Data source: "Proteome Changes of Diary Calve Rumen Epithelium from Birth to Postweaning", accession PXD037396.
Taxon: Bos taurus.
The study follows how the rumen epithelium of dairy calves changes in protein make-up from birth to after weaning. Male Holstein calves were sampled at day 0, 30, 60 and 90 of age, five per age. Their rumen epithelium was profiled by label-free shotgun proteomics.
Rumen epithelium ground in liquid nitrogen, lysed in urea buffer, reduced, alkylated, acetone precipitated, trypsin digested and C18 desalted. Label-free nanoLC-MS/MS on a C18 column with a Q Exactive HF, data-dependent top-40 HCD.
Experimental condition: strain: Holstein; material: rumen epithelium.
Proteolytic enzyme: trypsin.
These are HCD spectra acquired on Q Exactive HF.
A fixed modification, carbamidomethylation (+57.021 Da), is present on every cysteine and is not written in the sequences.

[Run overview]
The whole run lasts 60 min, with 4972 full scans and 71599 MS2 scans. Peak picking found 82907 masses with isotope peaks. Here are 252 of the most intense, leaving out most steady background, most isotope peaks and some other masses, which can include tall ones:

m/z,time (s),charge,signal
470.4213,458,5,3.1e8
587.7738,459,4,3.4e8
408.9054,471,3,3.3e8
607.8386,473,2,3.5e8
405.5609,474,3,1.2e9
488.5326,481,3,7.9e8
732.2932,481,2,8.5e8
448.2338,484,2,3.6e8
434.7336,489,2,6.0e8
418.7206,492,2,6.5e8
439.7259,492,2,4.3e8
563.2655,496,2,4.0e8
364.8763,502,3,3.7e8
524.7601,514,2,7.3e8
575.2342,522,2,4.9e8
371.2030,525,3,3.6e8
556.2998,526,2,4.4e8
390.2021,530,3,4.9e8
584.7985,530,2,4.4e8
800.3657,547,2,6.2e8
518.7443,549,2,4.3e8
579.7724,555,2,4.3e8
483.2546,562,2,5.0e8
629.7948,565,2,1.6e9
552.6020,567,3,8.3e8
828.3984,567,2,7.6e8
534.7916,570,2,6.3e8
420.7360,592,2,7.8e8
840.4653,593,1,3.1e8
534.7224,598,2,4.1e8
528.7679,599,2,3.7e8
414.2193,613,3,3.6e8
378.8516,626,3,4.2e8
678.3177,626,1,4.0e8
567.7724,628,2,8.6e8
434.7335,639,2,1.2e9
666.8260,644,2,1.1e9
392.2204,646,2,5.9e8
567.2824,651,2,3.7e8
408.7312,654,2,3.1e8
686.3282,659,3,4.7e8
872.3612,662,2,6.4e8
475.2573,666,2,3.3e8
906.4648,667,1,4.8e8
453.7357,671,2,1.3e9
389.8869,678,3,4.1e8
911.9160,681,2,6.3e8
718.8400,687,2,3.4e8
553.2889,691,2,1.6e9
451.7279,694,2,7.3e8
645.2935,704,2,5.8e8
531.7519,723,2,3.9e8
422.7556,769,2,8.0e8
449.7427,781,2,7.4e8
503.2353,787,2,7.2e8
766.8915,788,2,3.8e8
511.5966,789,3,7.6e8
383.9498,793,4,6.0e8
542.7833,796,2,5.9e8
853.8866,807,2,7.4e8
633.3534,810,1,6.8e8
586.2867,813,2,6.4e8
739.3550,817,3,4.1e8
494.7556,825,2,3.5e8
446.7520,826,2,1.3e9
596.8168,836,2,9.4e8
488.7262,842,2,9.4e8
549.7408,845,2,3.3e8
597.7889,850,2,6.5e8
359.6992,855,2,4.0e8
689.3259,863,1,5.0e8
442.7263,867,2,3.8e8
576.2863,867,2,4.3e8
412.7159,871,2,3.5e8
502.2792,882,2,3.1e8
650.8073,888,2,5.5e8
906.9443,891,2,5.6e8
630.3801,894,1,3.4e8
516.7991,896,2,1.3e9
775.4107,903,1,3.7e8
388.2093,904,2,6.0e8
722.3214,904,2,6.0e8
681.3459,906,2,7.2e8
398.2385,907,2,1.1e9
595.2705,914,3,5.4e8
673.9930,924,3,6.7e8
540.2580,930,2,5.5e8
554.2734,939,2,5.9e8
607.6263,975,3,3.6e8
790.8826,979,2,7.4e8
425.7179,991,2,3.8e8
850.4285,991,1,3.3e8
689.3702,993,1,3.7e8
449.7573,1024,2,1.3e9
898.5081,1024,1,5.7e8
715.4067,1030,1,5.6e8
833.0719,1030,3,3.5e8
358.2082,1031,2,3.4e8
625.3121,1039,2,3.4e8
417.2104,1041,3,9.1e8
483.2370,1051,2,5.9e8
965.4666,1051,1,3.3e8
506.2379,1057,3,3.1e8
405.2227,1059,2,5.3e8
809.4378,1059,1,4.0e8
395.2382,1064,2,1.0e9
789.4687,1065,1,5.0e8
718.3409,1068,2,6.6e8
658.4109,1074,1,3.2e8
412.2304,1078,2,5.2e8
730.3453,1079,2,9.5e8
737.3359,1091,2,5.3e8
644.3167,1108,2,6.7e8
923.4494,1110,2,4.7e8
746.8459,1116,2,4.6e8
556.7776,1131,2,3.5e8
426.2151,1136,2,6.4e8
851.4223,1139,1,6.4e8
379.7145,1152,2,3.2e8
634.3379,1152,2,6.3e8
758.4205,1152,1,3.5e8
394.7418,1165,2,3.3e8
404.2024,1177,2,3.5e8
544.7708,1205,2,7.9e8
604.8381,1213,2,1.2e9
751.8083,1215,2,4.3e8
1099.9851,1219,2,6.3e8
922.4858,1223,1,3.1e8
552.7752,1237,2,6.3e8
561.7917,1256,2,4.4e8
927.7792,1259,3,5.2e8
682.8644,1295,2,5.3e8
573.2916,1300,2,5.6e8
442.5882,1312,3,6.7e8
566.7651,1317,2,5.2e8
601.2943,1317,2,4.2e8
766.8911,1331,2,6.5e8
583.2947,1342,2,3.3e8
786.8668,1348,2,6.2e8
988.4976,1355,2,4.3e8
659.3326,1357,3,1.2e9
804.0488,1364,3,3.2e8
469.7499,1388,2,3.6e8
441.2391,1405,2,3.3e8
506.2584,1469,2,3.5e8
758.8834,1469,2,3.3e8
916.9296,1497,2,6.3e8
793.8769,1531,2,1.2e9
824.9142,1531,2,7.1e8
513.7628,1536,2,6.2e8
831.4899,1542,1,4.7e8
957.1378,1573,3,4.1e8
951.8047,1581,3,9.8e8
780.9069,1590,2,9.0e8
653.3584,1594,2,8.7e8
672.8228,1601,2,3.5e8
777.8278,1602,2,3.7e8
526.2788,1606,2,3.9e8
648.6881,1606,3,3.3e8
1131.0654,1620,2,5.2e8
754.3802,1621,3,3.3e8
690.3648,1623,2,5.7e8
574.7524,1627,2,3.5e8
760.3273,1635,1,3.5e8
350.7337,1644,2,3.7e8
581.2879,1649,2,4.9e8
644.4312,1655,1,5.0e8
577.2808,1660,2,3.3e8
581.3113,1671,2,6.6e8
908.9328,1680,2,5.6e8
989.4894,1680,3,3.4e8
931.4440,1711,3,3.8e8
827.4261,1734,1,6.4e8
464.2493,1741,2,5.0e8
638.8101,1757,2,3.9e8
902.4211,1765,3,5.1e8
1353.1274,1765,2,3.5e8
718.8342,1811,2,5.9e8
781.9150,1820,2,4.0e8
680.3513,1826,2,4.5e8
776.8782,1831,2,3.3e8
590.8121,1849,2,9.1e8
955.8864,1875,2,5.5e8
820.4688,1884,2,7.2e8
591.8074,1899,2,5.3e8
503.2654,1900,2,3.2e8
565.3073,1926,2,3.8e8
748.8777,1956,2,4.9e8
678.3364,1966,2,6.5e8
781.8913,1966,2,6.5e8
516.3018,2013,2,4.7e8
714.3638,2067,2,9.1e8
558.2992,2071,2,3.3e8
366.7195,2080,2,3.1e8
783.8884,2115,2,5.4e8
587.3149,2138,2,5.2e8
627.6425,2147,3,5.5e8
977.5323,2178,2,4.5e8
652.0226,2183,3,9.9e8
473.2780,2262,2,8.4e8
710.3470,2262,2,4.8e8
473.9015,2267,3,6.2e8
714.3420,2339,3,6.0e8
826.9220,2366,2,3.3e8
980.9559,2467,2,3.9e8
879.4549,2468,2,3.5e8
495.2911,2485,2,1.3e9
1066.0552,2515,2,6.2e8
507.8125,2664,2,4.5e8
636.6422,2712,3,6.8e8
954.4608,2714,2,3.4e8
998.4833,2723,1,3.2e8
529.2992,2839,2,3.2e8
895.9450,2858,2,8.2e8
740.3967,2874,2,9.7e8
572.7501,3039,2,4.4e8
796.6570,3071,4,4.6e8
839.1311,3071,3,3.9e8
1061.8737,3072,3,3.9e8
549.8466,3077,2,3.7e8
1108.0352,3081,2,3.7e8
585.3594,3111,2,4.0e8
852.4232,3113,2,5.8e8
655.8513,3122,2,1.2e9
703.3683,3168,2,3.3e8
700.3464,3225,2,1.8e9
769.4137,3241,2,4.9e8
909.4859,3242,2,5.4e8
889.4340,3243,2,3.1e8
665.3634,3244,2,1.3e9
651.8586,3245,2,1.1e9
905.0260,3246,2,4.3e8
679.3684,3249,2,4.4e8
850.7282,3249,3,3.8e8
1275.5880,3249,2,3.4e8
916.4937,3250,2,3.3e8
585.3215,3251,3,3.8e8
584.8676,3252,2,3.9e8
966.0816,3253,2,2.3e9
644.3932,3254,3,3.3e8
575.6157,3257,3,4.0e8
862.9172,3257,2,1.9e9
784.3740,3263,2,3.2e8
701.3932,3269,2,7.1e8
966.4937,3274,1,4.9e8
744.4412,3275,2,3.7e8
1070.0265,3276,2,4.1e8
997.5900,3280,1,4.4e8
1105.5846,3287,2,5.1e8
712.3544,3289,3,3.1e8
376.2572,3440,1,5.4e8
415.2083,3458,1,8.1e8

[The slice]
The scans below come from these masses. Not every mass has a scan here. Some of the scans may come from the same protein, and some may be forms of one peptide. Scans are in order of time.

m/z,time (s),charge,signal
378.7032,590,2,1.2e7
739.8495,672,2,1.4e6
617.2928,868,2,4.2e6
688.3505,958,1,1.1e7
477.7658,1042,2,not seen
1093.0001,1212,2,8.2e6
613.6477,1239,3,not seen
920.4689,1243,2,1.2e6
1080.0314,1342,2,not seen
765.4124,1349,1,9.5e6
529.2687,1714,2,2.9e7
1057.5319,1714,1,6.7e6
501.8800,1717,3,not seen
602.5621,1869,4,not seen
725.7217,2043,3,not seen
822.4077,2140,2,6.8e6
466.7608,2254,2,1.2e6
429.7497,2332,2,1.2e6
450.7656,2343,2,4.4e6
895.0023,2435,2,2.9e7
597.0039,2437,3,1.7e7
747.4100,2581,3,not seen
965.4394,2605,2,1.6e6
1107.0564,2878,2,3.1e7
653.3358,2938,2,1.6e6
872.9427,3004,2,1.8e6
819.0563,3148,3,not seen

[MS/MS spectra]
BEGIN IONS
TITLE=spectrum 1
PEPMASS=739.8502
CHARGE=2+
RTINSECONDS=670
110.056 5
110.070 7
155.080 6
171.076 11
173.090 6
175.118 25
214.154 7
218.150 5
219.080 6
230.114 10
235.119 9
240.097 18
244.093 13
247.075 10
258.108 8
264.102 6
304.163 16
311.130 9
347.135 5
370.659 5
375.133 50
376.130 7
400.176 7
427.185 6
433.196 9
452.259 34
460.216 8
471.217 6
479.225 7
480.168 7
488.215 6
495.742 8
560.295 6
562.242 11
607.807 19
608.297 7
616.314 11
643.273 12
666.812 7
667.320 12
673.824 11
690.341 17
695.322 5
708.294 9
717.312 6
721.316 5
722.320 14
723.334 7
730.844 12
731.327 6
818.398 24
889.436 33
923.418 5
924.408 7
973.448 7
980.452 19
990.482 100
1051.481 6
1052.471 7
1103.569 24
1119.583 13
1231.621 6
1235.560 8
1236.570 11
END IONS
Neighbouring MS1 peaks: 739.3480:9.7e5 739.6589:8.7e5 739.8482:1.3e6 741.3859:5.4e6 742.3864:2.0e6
Call: MDQITAQKEEER as its M+1 isotope 0.99
Protein: Synaptopodin-2 (SYNPO2, A0AAA9SG98)
Matched peaks: 155.08 -> int TA-H2O; 173.09 -> int TA; 175.12 -> y1; 219.08 -> a2; 244.09 -> int DQ; 247.08 -> b2; 304.16 -> y2; 347.14 -> a3; 375.13 -> b3; 433.20 -> y3; 488.22 -> b4; 495.74 -> y8^2+; 562.24 -> y4; 607.81 -> y10-NH3^2+; 616.31 -> y10^2+; 643.27 -> b6-NH3; 673.82 -> y11^2+; 690.34 -> y5; 730.84 -> prec-NH3^2+; 818.40 -> y6; 889.44 -> y7; 973.45 -> y8-NH3; 990.48 -> y8; 1103.57 -> y9; 1231.62 -> y10

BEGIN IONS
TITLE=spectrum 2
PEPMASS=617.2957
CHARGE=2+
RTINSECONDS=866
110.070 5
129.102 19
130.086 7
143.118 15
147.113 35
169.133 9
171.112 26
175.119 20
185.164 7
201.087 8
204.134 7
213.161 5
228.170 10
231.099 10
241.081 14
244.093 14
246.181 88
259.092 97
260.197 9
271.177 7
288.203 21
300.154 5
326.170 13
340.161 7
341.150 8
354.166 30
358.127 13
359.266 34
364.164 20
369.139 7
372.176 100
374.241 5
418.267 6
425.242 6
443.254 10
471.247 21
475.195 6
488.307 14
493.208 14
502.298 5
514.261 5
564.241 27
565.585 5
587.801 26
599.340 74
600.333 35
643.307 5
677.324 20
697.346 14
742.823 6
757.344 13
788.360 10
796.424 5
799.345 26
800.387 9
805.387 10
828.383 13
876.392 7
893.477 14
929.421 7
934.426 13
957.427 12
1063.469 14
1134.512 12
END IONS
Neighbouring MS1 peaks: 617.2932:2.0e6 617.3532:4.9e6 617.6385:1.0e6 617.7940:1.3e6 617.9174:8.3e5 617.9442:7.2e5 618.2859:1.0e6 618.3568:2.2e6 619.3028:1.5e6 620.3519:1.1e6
Call: VAEEQLAECGK 0.99
Protein: Plasmalemma vesicle associated protein (PLVAP, Q3ZC85)
Matched peaks: 129.10 -> y1-H2O; 130.09 -> y1-NH3; 143.12 -> a2; 147.11 -> y1; 171.11 -> b2; 204.13 -> y2; 300.15 -> b3; 364.16 -> y3; 475.20 -> y4-H2O; 493.21 -> y4; 564.24 -> y5; 677.32 -> y6; 788.36 -> y7-NH3; 805.39 -> y7; 934.43 -> y8; 1063.47 -> y9; 1134.51 -> y10

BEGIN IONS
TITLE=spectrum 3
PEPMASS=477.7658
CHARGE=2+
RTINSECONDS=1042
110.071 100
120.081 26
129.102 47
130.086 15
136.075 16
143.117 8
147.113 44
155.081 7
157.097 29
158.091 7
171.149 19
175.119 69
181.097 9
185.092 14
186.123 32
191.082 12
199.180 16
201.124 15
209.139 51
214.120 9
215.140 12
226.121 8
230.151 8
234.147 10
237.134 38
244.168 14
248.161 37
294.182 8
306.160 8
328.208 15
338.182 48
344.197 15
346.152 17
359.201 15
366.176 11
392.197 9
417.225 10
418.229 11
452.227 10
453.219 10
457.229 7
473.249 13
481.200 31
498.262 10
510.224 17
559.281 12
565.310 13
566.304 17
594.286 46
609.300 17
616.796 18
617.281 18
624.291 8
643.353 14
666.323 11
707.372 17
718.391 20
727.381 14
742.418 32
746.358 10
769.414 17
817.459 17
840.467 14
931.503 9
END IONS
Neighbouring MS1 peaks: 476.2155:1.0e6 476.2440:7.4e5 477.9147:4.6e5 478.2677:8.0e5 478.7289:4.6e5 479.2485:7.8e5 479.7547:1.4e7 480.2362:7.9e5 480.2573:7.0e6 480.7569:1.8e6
Call: HVEDLLTK 0.99
Protein: Nucleoprotein TPR (TPR, A0AAA9T4R9)
Matched peaks: 110.07 -> immonium H; 129.10 -> y1-H2O; 130.09 -> y1-NH3; 147.11 -> y1; 209.14 -> a2; 230.15 -> y2-H2O; 237.13 -> b2; 248.16 -> y2; 338.18 -> a3; 366.18 -> b3; 457.23 -> int VEDL; 481.20 -> b4; 594.29 -> b5; 707.37 -> b6; 718.39 -> y6; 817.46 -> y7

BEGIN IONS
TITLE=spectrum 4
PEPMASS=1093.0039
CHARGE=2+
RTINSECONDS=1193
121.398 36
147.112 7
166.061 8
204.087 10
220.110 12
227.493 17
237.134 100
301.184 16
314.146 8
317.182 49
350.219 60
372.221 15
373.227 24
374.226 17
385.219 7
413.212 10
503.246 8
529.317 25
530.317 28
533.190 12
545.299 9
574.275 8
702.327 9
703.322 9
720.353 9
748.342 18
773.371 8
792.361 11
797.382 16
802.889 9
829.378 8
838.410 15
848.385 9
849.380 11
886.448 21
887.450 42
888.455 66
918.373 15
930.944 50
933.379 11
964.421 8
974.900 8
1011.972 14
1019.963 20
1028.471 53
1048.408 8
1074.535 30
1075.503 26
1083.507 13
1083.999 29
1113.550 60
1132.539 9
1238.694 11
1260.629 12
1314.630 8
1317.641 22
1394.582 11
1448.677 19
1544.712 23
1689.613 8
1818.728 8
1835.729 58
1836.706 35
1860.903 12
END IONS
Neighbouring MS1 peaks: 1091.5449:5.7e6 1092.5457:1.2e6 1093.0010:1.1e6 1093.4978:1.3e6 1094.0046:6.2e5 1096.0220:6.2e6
Call: no reliable match

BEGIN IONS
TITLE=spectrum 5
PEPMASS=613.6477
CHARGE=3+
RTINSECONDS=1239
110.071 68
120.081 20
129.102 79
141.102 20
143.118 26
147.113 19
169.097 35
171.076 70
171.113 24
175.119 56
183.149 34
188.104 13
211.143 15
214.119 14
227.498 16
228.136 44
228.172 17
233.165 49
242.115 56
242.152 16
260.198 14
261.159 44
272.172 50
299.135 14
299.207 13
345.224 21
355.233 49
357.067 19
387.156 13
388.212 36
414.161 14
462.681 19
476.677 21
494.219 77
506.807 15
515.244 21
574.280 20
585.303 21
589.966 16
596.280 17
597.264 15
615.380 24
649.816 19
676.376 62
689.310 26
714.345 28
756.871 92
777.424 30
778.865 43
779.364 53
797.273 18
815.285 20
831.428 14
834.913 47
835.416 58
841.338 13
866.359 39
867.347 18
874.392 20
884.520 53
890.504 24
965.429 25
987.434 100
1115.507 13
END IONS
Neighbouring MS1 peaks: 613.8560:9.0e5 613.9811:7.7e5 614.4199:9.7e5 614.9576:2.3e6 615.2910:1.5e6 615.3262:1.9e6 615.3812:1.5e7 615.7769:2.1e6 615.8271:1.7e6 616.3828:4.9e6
Call: AVGVPSREPDAAQTDGLR 0.90
Protein: Synaptopodin-2 (SYNPO2, A0AAA9SG98)
Matched peaks: 143.12 -> a2; 171.11 -> b2; 175.12 -> y1; 228.14 -> b3; 345.22 -> y3; 589.97 -> y17^3+; 756.87 -> y14^2+; 831.43 -> y8; 834.91 -> y16^2+; 835.42 -> y16^2+ 13C
Further peaks fit a co-eluting peptide: HNNCMASHLTPAVYAR (3+, m/z 614.62): 676.38 -> y6; 777.42 -> y7; 815.29 -> b7; 890.50 -> y8

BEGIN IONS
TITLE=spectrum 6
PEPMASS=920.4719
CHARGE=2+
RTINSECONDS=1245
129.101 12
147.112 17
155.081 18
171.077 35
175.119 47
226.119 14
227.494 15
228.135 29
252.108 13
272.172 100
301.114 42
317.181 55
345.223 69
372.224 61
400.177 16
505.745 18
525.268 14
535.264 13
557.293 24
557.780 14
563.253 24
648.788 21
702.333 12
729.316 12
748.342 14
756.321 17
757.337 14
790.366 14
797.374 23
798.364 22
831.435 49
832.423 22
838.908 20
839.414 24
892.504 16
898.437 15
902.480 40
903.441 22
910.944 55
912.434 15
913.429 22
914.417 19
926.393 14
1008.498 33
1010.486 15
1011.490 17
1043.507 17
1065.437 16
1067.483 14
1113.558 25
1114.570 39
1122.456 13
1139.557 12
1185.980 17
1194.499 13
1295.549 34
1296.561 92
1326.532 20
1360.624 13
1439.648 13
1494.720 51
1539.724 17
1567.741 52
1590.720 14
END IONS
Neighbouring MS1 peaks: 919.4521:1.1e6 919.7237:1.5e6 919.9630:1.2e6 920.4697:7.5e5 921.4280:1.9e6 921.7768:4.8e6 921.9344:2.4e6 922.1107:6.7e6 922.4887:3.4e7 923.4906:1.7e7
Call: AVGVPSREPDAAQTDGLR as its M+1 isotope 0.60
Protein: Synaptopodin-2 (SYNPO2, A0AAA9SG98), if the peptide is right
Matched peaks: 175.12 -> y1; 228.14 -> b3; 345.22 -> y3; 831.44 -> y8; 1008.50 -> b10; 1043.51 -> y10; 1494.72 -> b15

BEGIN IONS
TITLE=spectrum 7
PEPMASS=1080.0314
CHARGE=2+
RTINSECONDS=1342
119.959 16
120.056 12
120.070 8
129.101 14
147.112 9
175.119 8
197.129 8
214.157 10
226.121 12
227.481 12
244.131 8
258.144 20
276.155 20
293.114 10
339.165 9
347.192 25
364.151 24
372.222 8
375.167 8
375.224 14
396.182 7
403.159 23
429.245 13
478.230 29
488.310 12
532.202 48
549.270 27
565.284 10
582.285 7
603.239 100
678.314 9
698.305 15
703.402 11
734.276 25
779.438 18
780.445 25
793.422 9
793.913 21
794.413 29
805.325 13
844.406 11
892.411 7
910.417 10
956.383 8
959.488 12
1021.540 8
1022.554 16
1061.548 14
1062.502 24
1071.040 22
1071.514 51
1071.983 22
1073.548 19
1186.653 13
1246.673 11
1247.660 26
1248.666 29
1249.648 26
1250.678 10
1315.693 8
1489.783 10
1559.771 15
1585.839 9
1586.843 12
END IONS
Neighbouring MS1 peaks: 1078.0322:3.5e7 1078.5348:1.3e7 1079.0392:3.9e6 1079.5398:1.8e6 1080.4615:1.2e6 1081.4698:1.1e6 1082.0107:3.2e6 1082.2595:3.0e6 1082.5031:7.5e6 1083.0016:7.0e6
Call: QLDDKDEEINQQSQLVEK 0.99
Protein: Kinesin-like protein (KIF5B, A0A3Q1MXL6)
Matched peaks: 129.10 -> y1-H2O; 147.11 -> y1; 214.16 -> a2; 258.14 -> y2-H2O; 276.16 -> y2; 339.17 -> b3-H2O; 375.22 -> y3; 488.31 -> y4; 582.29 -> b5-H2O; 698.31 -> b6-NH3; 703.40 -> y6; 956.38 -> b8-NH3; 1071.04 -> prec-H2O^2+; 1071.51 -> prec-NH3^2+; 1073.55 -> y9; 1186.65 -> y10; 1315.69 -> y11; 1559.77 -> y13

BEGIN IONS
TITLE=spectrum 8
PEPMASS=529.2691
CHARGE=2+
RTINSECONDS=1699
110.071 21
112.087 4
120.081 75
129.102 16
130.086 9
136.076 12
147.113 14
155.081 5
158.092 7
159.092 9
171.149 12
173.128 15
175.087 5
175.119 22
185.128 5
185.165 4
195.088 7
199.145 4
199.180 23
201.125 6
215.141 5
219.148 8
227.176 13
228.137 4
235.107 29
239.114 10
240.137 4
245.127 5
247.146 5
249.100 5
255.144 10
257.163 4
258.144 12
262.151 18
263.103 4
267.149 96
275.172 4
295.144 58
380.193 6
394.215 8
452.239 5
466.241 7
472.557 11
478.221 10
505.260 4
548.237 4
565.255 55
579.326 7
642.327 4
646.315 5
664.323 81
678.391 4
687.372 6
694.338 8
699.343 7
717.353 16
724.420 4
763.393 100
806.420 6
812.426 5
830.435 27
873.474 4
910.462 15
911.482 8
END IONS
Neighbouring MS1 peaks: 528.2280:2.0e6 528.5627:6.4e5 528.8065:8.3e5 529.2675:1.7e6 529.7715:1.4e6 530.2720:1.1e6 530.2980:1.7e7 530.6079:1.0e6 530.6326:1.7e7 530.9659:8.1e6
Call: FFVVSSESR 0.99
Protein: Basigin (BSG, F6RFP6)
Matched peaks: 112.09 -> immonium R-NH3; 120.08 -> immonium F; 158.09 -> y1-NH3; 171.15 -> int VV-CO; 175.12 -> y1; 199.15 -> int VV; 219.15 -> int FV-CO; 245.13 -> y2-NH3; 247.15 -> int FV; 262.15 -> y2; 267.15 -> a2; 295.14 -> b2; 394.22 -> b3; 478.22 -> y4; 548.24 -> y5-NH3; 565.26 -> y5; 646.32 -> y6-H2O; 664.32 -> y6; 763.39 -> y7; 910.46 -> y8

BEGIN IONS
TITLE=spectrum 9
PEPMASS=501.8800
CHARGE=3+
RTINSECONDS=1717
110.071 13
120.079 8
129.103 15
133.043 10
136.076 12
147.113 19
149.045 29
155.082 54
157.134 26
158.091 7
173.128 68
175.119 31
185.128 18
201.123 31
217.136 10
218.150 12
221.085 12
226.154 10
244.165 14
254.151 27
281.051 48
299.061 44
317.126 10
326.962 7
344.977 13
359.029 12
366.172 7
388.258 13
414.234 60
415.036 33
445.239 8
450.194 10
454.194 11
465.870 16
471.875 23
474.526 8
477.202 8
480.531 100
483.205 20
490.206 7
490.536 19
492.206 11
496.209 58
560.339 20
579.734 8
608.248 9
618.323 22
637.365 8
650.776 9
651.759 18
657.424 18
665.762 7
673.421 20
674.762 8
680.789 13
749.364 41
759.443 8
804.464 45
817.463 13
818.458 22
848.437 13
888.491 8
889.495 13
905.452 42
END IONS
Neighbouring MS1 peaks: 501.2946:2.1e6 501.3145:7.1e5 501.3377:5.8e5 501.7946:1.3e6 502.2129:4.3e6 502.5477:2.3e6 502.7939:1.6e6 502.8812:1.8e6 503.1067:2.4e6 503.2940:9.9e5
Call: unidentified

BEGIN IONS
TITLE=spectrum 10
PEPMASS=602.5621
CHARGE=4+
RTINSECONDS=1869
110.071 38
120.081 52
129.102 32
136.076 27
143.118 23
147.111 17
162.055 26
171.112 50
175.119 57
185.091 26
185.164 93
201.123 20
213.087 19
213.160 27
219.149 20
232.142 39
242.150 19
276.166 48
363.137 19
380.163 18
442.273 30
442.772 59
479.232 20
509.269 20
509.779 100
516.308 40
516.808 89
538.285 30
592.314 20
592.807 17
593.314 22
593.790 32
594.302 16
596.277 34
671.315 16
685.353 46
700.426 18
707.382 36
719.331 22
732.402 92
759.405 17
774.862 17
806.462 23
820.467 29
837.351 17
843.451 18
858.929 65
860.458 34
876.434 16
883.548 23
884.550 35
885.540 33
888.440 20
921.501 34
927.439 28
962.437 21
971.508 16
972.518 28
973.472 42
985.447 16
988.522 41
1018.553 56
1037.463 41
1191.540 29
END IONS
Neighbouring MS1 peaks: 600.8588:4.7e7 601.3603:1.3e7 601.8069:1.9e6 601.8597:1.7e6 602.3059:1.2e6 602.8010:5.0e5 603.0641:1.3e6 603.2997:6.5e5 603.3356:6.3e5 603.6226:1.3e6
Call: LVQNHVPSYPFHQQPPTYVR 0.90
Protein: Lipase maturation factor 2 (LMF2, A1L504)
Matched peaks: 110.07 -> immonium H; 120.08 -> immonium F; 136.08 -> immonium Y; 175.12 -> y1; 185.16 -> a2; 213.16 -> b2; 479.23 -> int VQNH; 592.31 -> b5; 685.35 -> y11^2+; 732.40 -> y6; 858.93 -> y14^2+; 860.46 -> y7; 988.52 -> y8

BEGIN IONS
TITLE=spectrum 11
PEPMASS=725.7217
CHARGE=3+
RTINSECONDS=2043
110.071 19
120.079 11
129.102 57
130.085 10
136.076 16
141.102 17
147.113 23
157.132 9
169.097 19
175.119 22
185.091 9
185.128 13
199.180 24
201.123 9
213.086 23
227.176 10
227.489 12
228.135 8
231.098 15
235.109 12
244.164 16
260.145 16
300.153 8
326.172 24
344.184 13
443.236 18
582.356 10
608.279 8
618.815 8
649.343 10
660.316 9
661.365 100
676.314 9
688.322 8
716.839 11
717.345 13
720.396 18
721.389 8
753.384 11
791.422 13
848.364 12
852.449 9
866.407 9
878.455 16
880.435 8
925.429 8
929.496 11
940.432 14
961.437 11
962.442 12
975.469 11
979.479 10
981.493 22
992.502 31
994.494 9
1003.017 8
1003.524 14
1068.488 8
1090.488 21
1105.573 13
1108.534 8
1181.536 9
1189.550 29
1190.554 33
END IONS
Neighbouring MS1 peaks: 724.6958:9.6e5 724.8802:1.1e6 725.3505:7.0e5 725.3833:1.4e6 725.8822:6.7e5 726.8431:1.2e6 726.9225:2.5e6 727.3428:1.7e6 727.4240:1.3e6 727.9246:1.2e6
Call: APPPVAYNPIHSPSYPPAAVK as its M+2 isotope 0.60
Protein: Synaptopodin-2 (SYNPO2, A0AAA9SG98), if the peptide is right
Matched peaks: 110.07 -> immonium H; 129.10 -> y1-H2O; 130.09 -> y1-NH3; 136.08 -> immonium Y; 141.10 -> a2; 147.11 -> y1; 169.10 -> b2; 582.36 -> y6; 929.50 -> y9; 994.49 -> y19-NH3^2+; 1003.02 -> y19^2+; 1003.52 -> b10-NH3

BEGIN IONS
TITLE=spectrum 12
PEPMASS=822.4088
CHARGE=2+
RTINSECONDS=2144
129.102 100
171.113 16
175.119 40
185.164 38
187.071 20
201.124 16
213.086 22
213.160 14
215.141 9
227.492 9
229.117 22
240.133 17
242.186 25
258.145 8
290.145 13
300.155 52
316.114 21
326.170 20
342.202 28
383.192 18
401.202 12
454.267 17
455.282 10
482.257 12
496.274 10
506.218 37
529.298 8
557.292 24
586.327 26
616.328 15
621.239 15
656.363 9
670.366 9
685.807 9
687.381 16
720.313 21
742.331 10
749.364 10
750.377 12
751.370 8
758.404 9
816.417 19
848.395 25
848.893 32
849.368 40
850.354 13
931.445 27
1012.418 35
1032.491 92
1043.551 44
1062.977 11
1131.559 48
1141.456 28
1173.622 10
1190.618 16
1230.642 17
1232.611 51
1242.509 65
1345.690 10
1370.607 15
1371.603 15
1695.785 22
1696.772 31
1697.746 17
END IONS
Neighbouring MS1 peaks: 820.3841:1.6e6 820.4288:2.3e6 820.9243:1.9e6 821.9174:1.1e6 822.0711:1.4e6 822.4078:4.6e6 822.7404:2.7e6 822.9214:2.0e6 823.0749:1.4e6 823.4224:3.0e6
Call: unknown

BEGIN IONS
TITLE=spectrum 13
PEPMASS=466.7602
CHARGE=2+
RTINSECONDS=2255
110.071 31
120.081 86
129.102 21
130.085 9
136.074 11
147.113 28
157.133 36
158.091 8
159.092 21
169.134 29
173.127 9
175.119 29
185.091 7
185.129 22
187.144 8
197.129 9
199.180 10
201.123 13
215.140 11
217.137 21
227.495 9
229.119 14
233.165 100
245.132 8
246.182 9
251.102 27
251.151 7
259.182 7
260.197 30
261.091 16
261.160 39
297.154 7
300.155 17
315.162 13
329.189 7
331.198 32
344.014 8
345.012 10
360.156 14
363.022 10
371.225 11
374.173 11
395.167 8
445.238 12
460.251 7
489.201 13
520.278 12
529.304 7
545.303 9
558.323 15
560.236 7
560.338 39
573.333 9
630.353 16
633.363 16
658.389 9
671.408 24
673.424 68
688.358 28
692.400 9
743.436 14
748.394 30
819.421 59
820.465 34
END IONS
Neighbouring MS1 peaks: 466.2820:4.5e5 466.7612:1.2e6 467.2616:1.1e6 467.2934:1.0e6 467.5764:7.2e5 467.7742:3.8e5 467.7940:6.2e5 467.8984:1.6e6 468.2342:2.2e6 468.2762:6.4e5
Call: IADLMELK 0.99
Protein: Uncharacterized protein (IFI16, A0A3Q1MUY5)
Matched peaks: 129.10 -> y1-H2O; 130.09 -> y1-NH3; 147.11 -> y1; 157.13 -> a2; 185.13 -> b2; 260.20 -> y2; 300.16 -> b3; 360.16 -> int DLM; 371.23 -> y3-H2O; 374.17 -> int LME; 489.20 -> int DLME; 520.28 -> y4; 633.36 -> y5; 748.39 -> y6; 819.42 -> y7
Further peaks fit a co-eluting peptide: FLILNPSK (2+, m/z 466.28): 261.16 -> b2; 331.20 -> y3; 445.24 -> y4; 558.32 -> y5; 671.41 -> y6

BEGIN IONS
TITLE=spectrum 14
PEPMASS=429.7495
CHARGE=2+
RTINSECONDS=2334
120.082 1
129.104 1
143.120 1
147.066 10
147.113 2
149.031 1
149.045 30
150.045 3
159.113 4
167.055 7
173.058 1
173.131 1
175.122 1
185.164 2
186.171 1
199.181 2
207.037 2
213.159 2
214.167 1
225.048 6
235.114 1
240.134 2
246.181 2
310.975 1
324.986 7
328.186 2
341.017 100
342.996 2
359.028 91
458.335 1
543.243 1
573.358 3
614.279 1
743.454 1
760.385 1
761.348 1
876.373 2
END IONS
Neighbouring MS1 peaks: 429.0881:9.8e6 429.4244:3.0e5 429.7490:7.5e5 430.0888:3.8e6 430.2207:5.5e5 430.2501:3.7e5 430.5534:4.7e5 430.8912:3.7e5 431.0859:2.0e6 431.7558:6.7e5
Call: N(deam)GLDVLVK 0.90
Protein: Mitochondrial 2-oxoglutarate/malate carrier protein (SLC25A11, P22292)
Matched peaks: 147.11 -> y1; 173.06 -> b2; 246.18 -> y2; 458.34 -> y4; 573.36 -> y5; 743.45 -> y7

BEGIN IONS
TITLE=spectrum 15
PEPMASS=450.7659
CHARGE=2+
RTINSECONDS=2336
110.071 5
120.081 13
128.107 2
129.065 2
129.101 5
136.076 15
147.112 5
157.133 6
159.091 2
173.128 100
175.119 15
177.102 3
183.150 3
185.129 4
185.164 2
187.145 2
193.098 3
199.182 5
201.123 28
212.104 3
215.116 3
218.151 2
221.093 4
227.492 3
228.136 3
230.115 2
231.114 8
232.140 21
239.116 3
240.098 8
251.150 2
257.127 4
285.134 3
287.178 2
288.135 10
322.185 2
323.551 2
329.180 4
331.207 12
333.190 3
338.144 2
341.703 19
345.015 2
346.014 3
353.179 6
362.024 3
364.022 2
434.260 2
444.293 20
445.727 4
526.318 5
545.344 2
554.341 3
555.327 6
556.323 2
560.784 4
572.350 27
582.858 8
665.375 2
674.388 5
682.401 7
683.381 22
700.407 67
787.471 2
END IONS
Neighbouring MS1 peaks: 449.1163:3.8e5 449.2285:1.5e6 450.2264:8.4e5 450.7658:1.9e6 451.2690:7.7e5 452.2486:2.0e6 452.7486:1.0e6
Call: TVQRPTAK 0.70
Protein: Testis-specific H1 histone (H1-7, A0A3Q1M3C8), if the peptide is right
Matched peaks: 129.10 -> y1-H2O; 147.11 -> y1; 173.13 -> a2; 201.12 -> b2; 218.15 -> y2; 329.18 -> b3; 333.19 -> b6-H2O^2+; 341.70 -> y6-H2O^2+; 554.34 -> y5-H2O; 555.33 -> y5-NH3; 572.35 -> y5; 665.38 -> b6-H2O; 682.40 -> y6-H2O; 683.38 -> b6; 700.41 -> y6

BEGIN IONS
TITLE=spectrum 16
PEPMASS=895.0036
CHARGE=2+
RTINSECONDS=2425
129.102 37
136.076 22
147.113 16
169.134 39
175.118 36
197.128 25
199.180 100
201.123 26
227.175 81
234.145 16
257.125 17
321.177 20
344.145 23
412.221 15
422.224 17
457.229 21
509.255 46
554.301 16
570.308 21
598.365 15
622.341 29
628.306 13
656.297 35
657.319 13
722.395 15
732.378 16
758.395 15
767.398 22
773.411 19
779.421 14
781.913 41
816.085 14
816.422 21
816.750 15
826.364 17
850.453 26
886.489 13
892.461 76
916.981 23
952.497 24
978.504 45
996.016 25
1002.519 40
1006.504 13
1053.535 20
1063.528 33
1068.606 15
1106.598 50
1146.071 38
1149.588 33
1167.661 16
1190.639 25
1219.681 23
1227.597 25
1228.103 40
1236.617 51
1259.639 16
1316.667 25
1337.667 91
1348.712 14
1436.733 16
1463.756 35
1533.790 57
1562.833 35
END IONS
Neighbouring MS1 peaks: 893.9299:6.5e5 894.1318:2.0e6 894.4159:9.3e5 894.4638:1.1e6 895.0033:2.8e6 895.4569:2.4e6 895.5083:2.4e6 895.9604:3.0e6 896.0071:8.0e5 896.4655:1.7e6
Call: IIVDELKQEVISTSSK 0.99
Protein: Small ribosomal subunit protein RACK1 (RACK1, P63243)
Matched peaks: 129.10 -> y1-H2O; 147.11 -> y1; 199.18 -> a2; 227.18 -> b2; 234.15 -> y2; 321.18 -> y3; 344.15 -> int VDE; 422.22 -> y4; 457.23 -> int IVDE; 509.26 -> y5; 570.31 -> b5; 622.34 -> y6; 732.38 -> y13^2+; 773.41 -> y14-NH3^2+; 781.91 -> y14^2+; 850.45 -> y8; 886.49 -> prec-NH3^2+; 978.50 -> y9; 1068.61 -> b9; 1106.60 -> y10; 1167.66 -> b10; 1219.68 -> y11; 1348.71 -> y12; 1463.76 -> y13; 1562.83 -> y14
Further peaks fit a co-eluting peptide: AGQPVTSFTQQDLLER (2+, m/z 895.46): 175.12 -> y1; 257.13 -> b3; 1002.52 -> y8; 1149.59 -> y9; 1236.62 -> y10; 1337.67 -> y11; 1436.73 -> y12; 1533.79 -> y13

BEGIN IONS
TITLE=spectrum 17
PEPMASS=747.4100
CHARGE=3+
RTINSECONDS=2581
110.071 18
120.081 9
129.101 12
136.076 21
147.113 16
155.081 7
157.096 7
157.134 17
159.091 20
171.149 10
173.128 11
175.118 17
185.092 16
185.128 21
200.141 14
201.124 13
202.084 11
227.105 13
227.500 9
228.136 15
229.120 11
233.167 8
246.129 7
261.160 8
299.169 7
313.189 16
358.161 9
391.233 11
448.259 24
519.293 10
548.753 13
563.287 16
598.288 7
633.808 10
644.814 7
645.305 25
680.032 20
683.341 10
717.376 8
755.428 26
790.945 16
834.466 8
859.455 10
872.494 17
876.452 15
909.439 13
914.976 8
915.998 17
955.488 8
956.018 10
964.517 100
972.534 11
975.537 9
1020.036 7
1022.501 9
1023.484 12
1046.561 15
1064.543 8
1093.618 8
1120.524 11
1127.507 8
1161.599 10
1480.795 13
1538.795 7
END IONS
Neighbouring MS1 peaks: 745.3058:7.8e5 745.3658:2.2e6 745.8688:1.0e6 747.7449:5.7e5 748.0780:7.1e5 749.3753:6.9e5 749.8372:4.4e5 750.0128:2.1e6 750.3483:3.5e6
Call: IAQPSYAPARPASALNLAGPFK 0.90
Protein: Synaptopodin-2 (SYNPO2, A0AAA9SG98)
Matched peaks: 120.08 -> immonium F; 129.10 -> y1-H2O; 136.08 -> immonium Y; 147.11 -> y1; 157.13 -> a2; 185.13 -> b2; 299.17 -> int ALN; 313.19 -> b3; 391.23 -> y3; 448.26 -> y4; 519.29 -> y5; 755.43 -> y15^2+; 790.95 -> y16^2+; 872.49 -> y17^2+; 916.00 -> y18^2+; 956.02 -> y19-NH3^2+; 964.52 -> y19^2+; 1020.04 -> y20-NH3^2+

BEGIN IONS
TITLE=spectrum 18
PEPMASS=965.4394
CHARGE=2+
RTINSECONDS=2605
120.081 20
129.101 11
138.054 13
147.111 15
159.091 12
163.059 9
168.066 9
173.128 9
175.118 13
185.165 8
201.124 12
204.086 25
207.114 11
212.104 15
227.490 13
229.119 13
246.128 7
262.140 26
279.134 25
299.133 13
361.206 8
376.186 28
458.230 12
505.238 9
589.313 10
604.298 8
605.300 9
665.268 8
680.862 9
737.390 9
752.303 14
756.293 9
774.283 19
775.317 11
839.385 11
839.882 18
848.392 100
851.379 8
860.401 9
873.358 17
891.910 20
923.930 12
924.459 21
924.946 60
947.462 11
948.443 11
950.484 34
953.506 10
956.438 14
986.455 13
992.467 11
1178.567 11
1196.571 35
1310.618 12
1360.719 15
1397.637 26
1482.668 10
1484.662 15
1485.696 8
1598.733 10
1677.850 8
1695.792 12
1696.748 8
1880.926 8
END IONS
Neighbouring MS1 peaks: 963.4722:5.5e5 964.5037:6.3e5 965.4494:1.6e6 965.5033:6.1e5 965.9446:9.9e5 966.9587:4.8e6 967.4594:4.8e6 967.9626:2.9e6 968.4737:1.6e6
Call: unidentified

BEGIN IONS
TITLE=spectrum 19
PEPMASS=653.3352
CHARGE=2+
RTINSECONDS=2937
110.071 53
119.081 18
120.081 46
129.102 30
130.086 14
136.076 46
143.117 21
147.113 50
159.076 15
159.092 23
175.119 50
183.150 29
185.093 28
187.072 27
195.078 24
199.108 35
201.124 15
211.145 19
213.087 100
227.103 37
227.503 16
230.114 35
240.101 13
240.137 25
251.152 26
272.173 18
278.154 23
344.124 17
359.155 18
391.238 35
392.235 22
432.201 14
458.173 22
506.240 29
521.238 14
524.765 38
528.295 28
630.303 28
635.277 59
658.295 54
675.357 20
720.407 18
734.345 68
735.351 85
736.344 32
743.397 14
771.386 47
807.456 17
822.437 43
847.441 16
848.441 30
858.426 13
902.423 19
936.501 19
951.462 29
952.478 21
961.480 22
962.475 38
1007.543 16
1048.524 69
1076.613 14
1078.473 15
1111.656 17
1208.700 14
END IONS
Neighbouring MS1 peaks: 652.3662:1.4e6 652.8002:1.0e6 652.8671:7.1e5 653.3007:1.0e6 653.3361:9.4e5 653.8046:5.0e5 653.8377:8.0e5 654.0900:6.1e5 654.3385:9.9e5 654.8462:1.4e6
Call: GSIPEFFHIMK 0.99
Protein: L-aminoadipate-semialdehyde dehydrogenase-phosphopantetheinyl transferase (AASDHPPT, A0A3Q1LL63)
Matched peaks: 110.07 -> immonium H; 120.08 -> immonium F; 129.10 -> y1-H2O; 130.09 -> y1-NH3; 147.11 -> y1; 240.14 -> b3-H2O; 278.15 -> y2; 391.24 -> y3; 432.20 -> int FFH; 521.24 -> int PEFF; 524.77 -> y8^2+; 528.30 -> y4; 658.30 -> int PEFFH; 675.36 -> y5; 822.44 -> y6; 951.46 -> y7; 1048.52 -> y8

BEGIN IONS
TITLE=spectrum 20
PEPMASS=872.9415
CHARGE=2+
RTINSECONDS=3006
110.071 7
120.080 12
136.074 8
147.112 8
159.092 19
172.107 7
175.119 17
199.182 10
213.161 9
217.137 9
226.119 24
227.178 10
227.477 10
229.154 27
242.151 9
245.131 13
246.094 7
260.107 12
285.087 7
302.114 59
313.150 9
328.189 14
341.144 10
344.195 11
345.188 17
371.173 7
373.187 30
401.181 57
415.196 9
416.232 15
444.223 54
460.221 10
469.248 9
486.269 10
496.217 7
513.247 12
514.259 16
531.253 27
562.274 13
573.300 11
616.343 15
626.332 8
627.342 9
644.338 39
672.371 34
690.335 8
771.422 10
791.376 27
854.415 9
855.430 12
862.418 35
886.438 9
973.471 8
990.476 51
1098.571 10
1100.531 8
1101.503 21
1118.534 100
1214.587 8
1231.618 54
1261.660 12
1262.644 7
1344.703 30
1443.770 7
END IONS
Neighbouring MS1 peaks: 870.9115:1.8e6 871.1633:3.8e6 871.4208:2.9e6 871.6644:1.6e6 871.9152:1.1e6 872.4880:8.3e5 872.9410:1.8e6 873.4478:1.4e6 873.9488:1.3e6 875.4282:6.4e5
Call: WDVLIQQATQCLNR 0.99
Protein: Heterogeneous nuclear ribonucleoprotein U like 1 (HNRNPUL1, F6Q807)
Matched peaks: 159.09 -> immonium W; 175.12 -> y1; 213.16 -> int VL; 242.15 -> int IQ; 302.11 -> b2; 328.19 -> int DVL; 373.19 -> a3; 401.18 -> b3; 486.27 -> a4; 514.26 -> b4; 562.27 -> y4; 690.34 -> y5; 791.38 -> y6; 862.42 -> y7; 990.48 -> y8; 1100.53 -> y9-H2O; 1101.50 -> y9-NH3; 1118.53 -> y9; 1214.59 -> y10-NH3; 1231.62 -> y10; 1344.70 -> y11; 1443.77 -> y12

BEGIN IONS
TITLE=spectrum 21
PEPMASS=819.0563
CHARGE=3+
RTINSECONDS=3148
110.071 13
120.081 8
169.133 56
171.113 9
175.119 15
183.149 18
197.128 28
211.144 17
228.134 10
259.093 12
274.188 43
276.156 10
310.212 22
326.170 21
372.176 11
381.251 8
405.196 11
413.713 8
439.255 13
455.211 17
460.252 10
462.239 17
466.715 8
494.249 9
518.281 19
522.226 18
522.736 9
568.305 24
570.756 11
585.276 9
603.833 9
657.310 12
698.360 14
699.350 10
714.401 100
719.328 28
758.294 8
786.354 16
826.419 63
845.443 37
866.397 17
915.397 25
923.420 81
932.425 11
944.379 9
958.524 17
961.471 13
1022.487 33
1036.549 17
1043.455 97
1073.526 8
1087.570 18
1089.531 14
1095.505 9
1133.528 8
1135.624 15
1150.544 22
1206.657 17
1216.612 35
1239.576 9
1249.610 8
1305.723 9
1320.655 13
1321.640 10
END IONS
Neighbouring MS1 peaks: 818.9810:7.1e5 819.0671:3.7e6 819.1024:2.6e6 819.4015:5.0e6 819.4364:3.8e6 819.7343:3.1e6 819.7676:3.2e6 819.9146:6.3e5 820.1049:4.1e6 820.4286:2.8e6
Call: VWAHYEEQPVEELMPVLEEK 0.90
Protein: Staphylococcal nuclease domain-containing protein 1 (SND1, Q863B3)
Matched peaks: 110.07 -> immonium H; 169.13 -> int PV-CO; 197.13 -> int PV; 259.09 -> int EE; 276.16 -> y2; 310.21 -> int PVL; 326.17 -> int PVE; 372.18 -> int EEL; 405.20 -> y3; 439.26 -> int PVLE; 455.21 -> int PVEE; 494.25 -> b4; 518.28 -> y4; 522.23 -> b8^2+; 570.76 -> b9^2+; 657.31 -> b5; 698.36 -> y12-NH3^2+; 714.40 -> y6; 786.35 -> b6; 826.42 -> y14-H2O^2+; 845.44 -> y7; 915.40 -> b7; 958.52 -> y8; 1043.46 -> b8; 1087.57 -> y9; 1216.61 -> y10; 1239.58 -> b10

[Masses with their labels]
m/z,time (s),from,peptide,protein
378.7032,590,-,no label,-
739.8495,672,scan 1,MDQITAQKEEER as its M+1 isotope,SYNPO2
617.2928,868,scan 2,VAEEQLAECGK,PLVAP
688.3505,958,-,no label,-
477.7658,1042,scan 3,HVEDLLTK,TPR
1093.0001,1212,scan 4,no label,-
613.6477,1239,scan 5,AVGVPSREPDAAQTDGLR,SYNPO2
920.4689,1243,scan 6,AVGVPSREPDAAQTDGLR as its M+1 isotope (uncertain),"SYNPO2, if the peptide is right"
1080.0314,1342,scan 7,QLDDKDEEINQQSQLVEK,KIF5B
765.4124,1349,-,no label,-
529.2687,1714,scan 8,FFVVSSESR,BSG
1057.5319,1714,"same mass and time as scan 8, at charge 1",FFVVSSESR,BSG
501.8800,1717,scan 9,no label,-
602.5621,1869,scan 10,LVQNHVPSYPFHQQPPTYVR,LMF2
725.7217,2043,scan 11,APPPVAYNPIHSPSYPPAAVK as its M+2 isotope (uncertain),"SYNPO2, if the peptide is right"
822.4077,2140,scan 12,no label,-
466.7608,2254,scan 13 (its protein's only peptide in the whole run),IADLMELK,IFI16 (rests on one peptide)
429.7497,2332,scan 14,N(deam)GLDVLVK,SLC25A11
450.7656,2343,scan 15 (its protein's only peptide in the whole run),TVQRPTAK (uncertain),"H1-7, if the peptide is right (rests on one peptide)"
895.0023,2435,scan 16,IIVDELKQEVISTSSK,RACK1
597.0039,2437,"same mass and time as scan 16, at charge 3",IIVDELKQEVISTSSK,RACK1
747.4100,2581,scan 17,IAQPSYAPARPASALNLAGPFK,SYNPO2
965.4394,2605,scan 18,no label,-
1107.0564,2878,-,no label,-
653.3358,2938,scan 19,GSIPEFFHIMK,AASDHPPT
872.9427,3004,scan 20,WDVLIQQATQCLNR,HNRNPUL1
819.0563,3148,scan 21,VWAHYEEQPVEELMPVLEEK,SND1

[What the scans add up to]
- Scans 1, 5 and 17: 3 peptides of Synaptopodin-2 (SYNPO2, A0AAA9SG98). These scans cover residues 499-528 and 805-826 of its 1260 residues. Scans 6 and 11 may belong here too.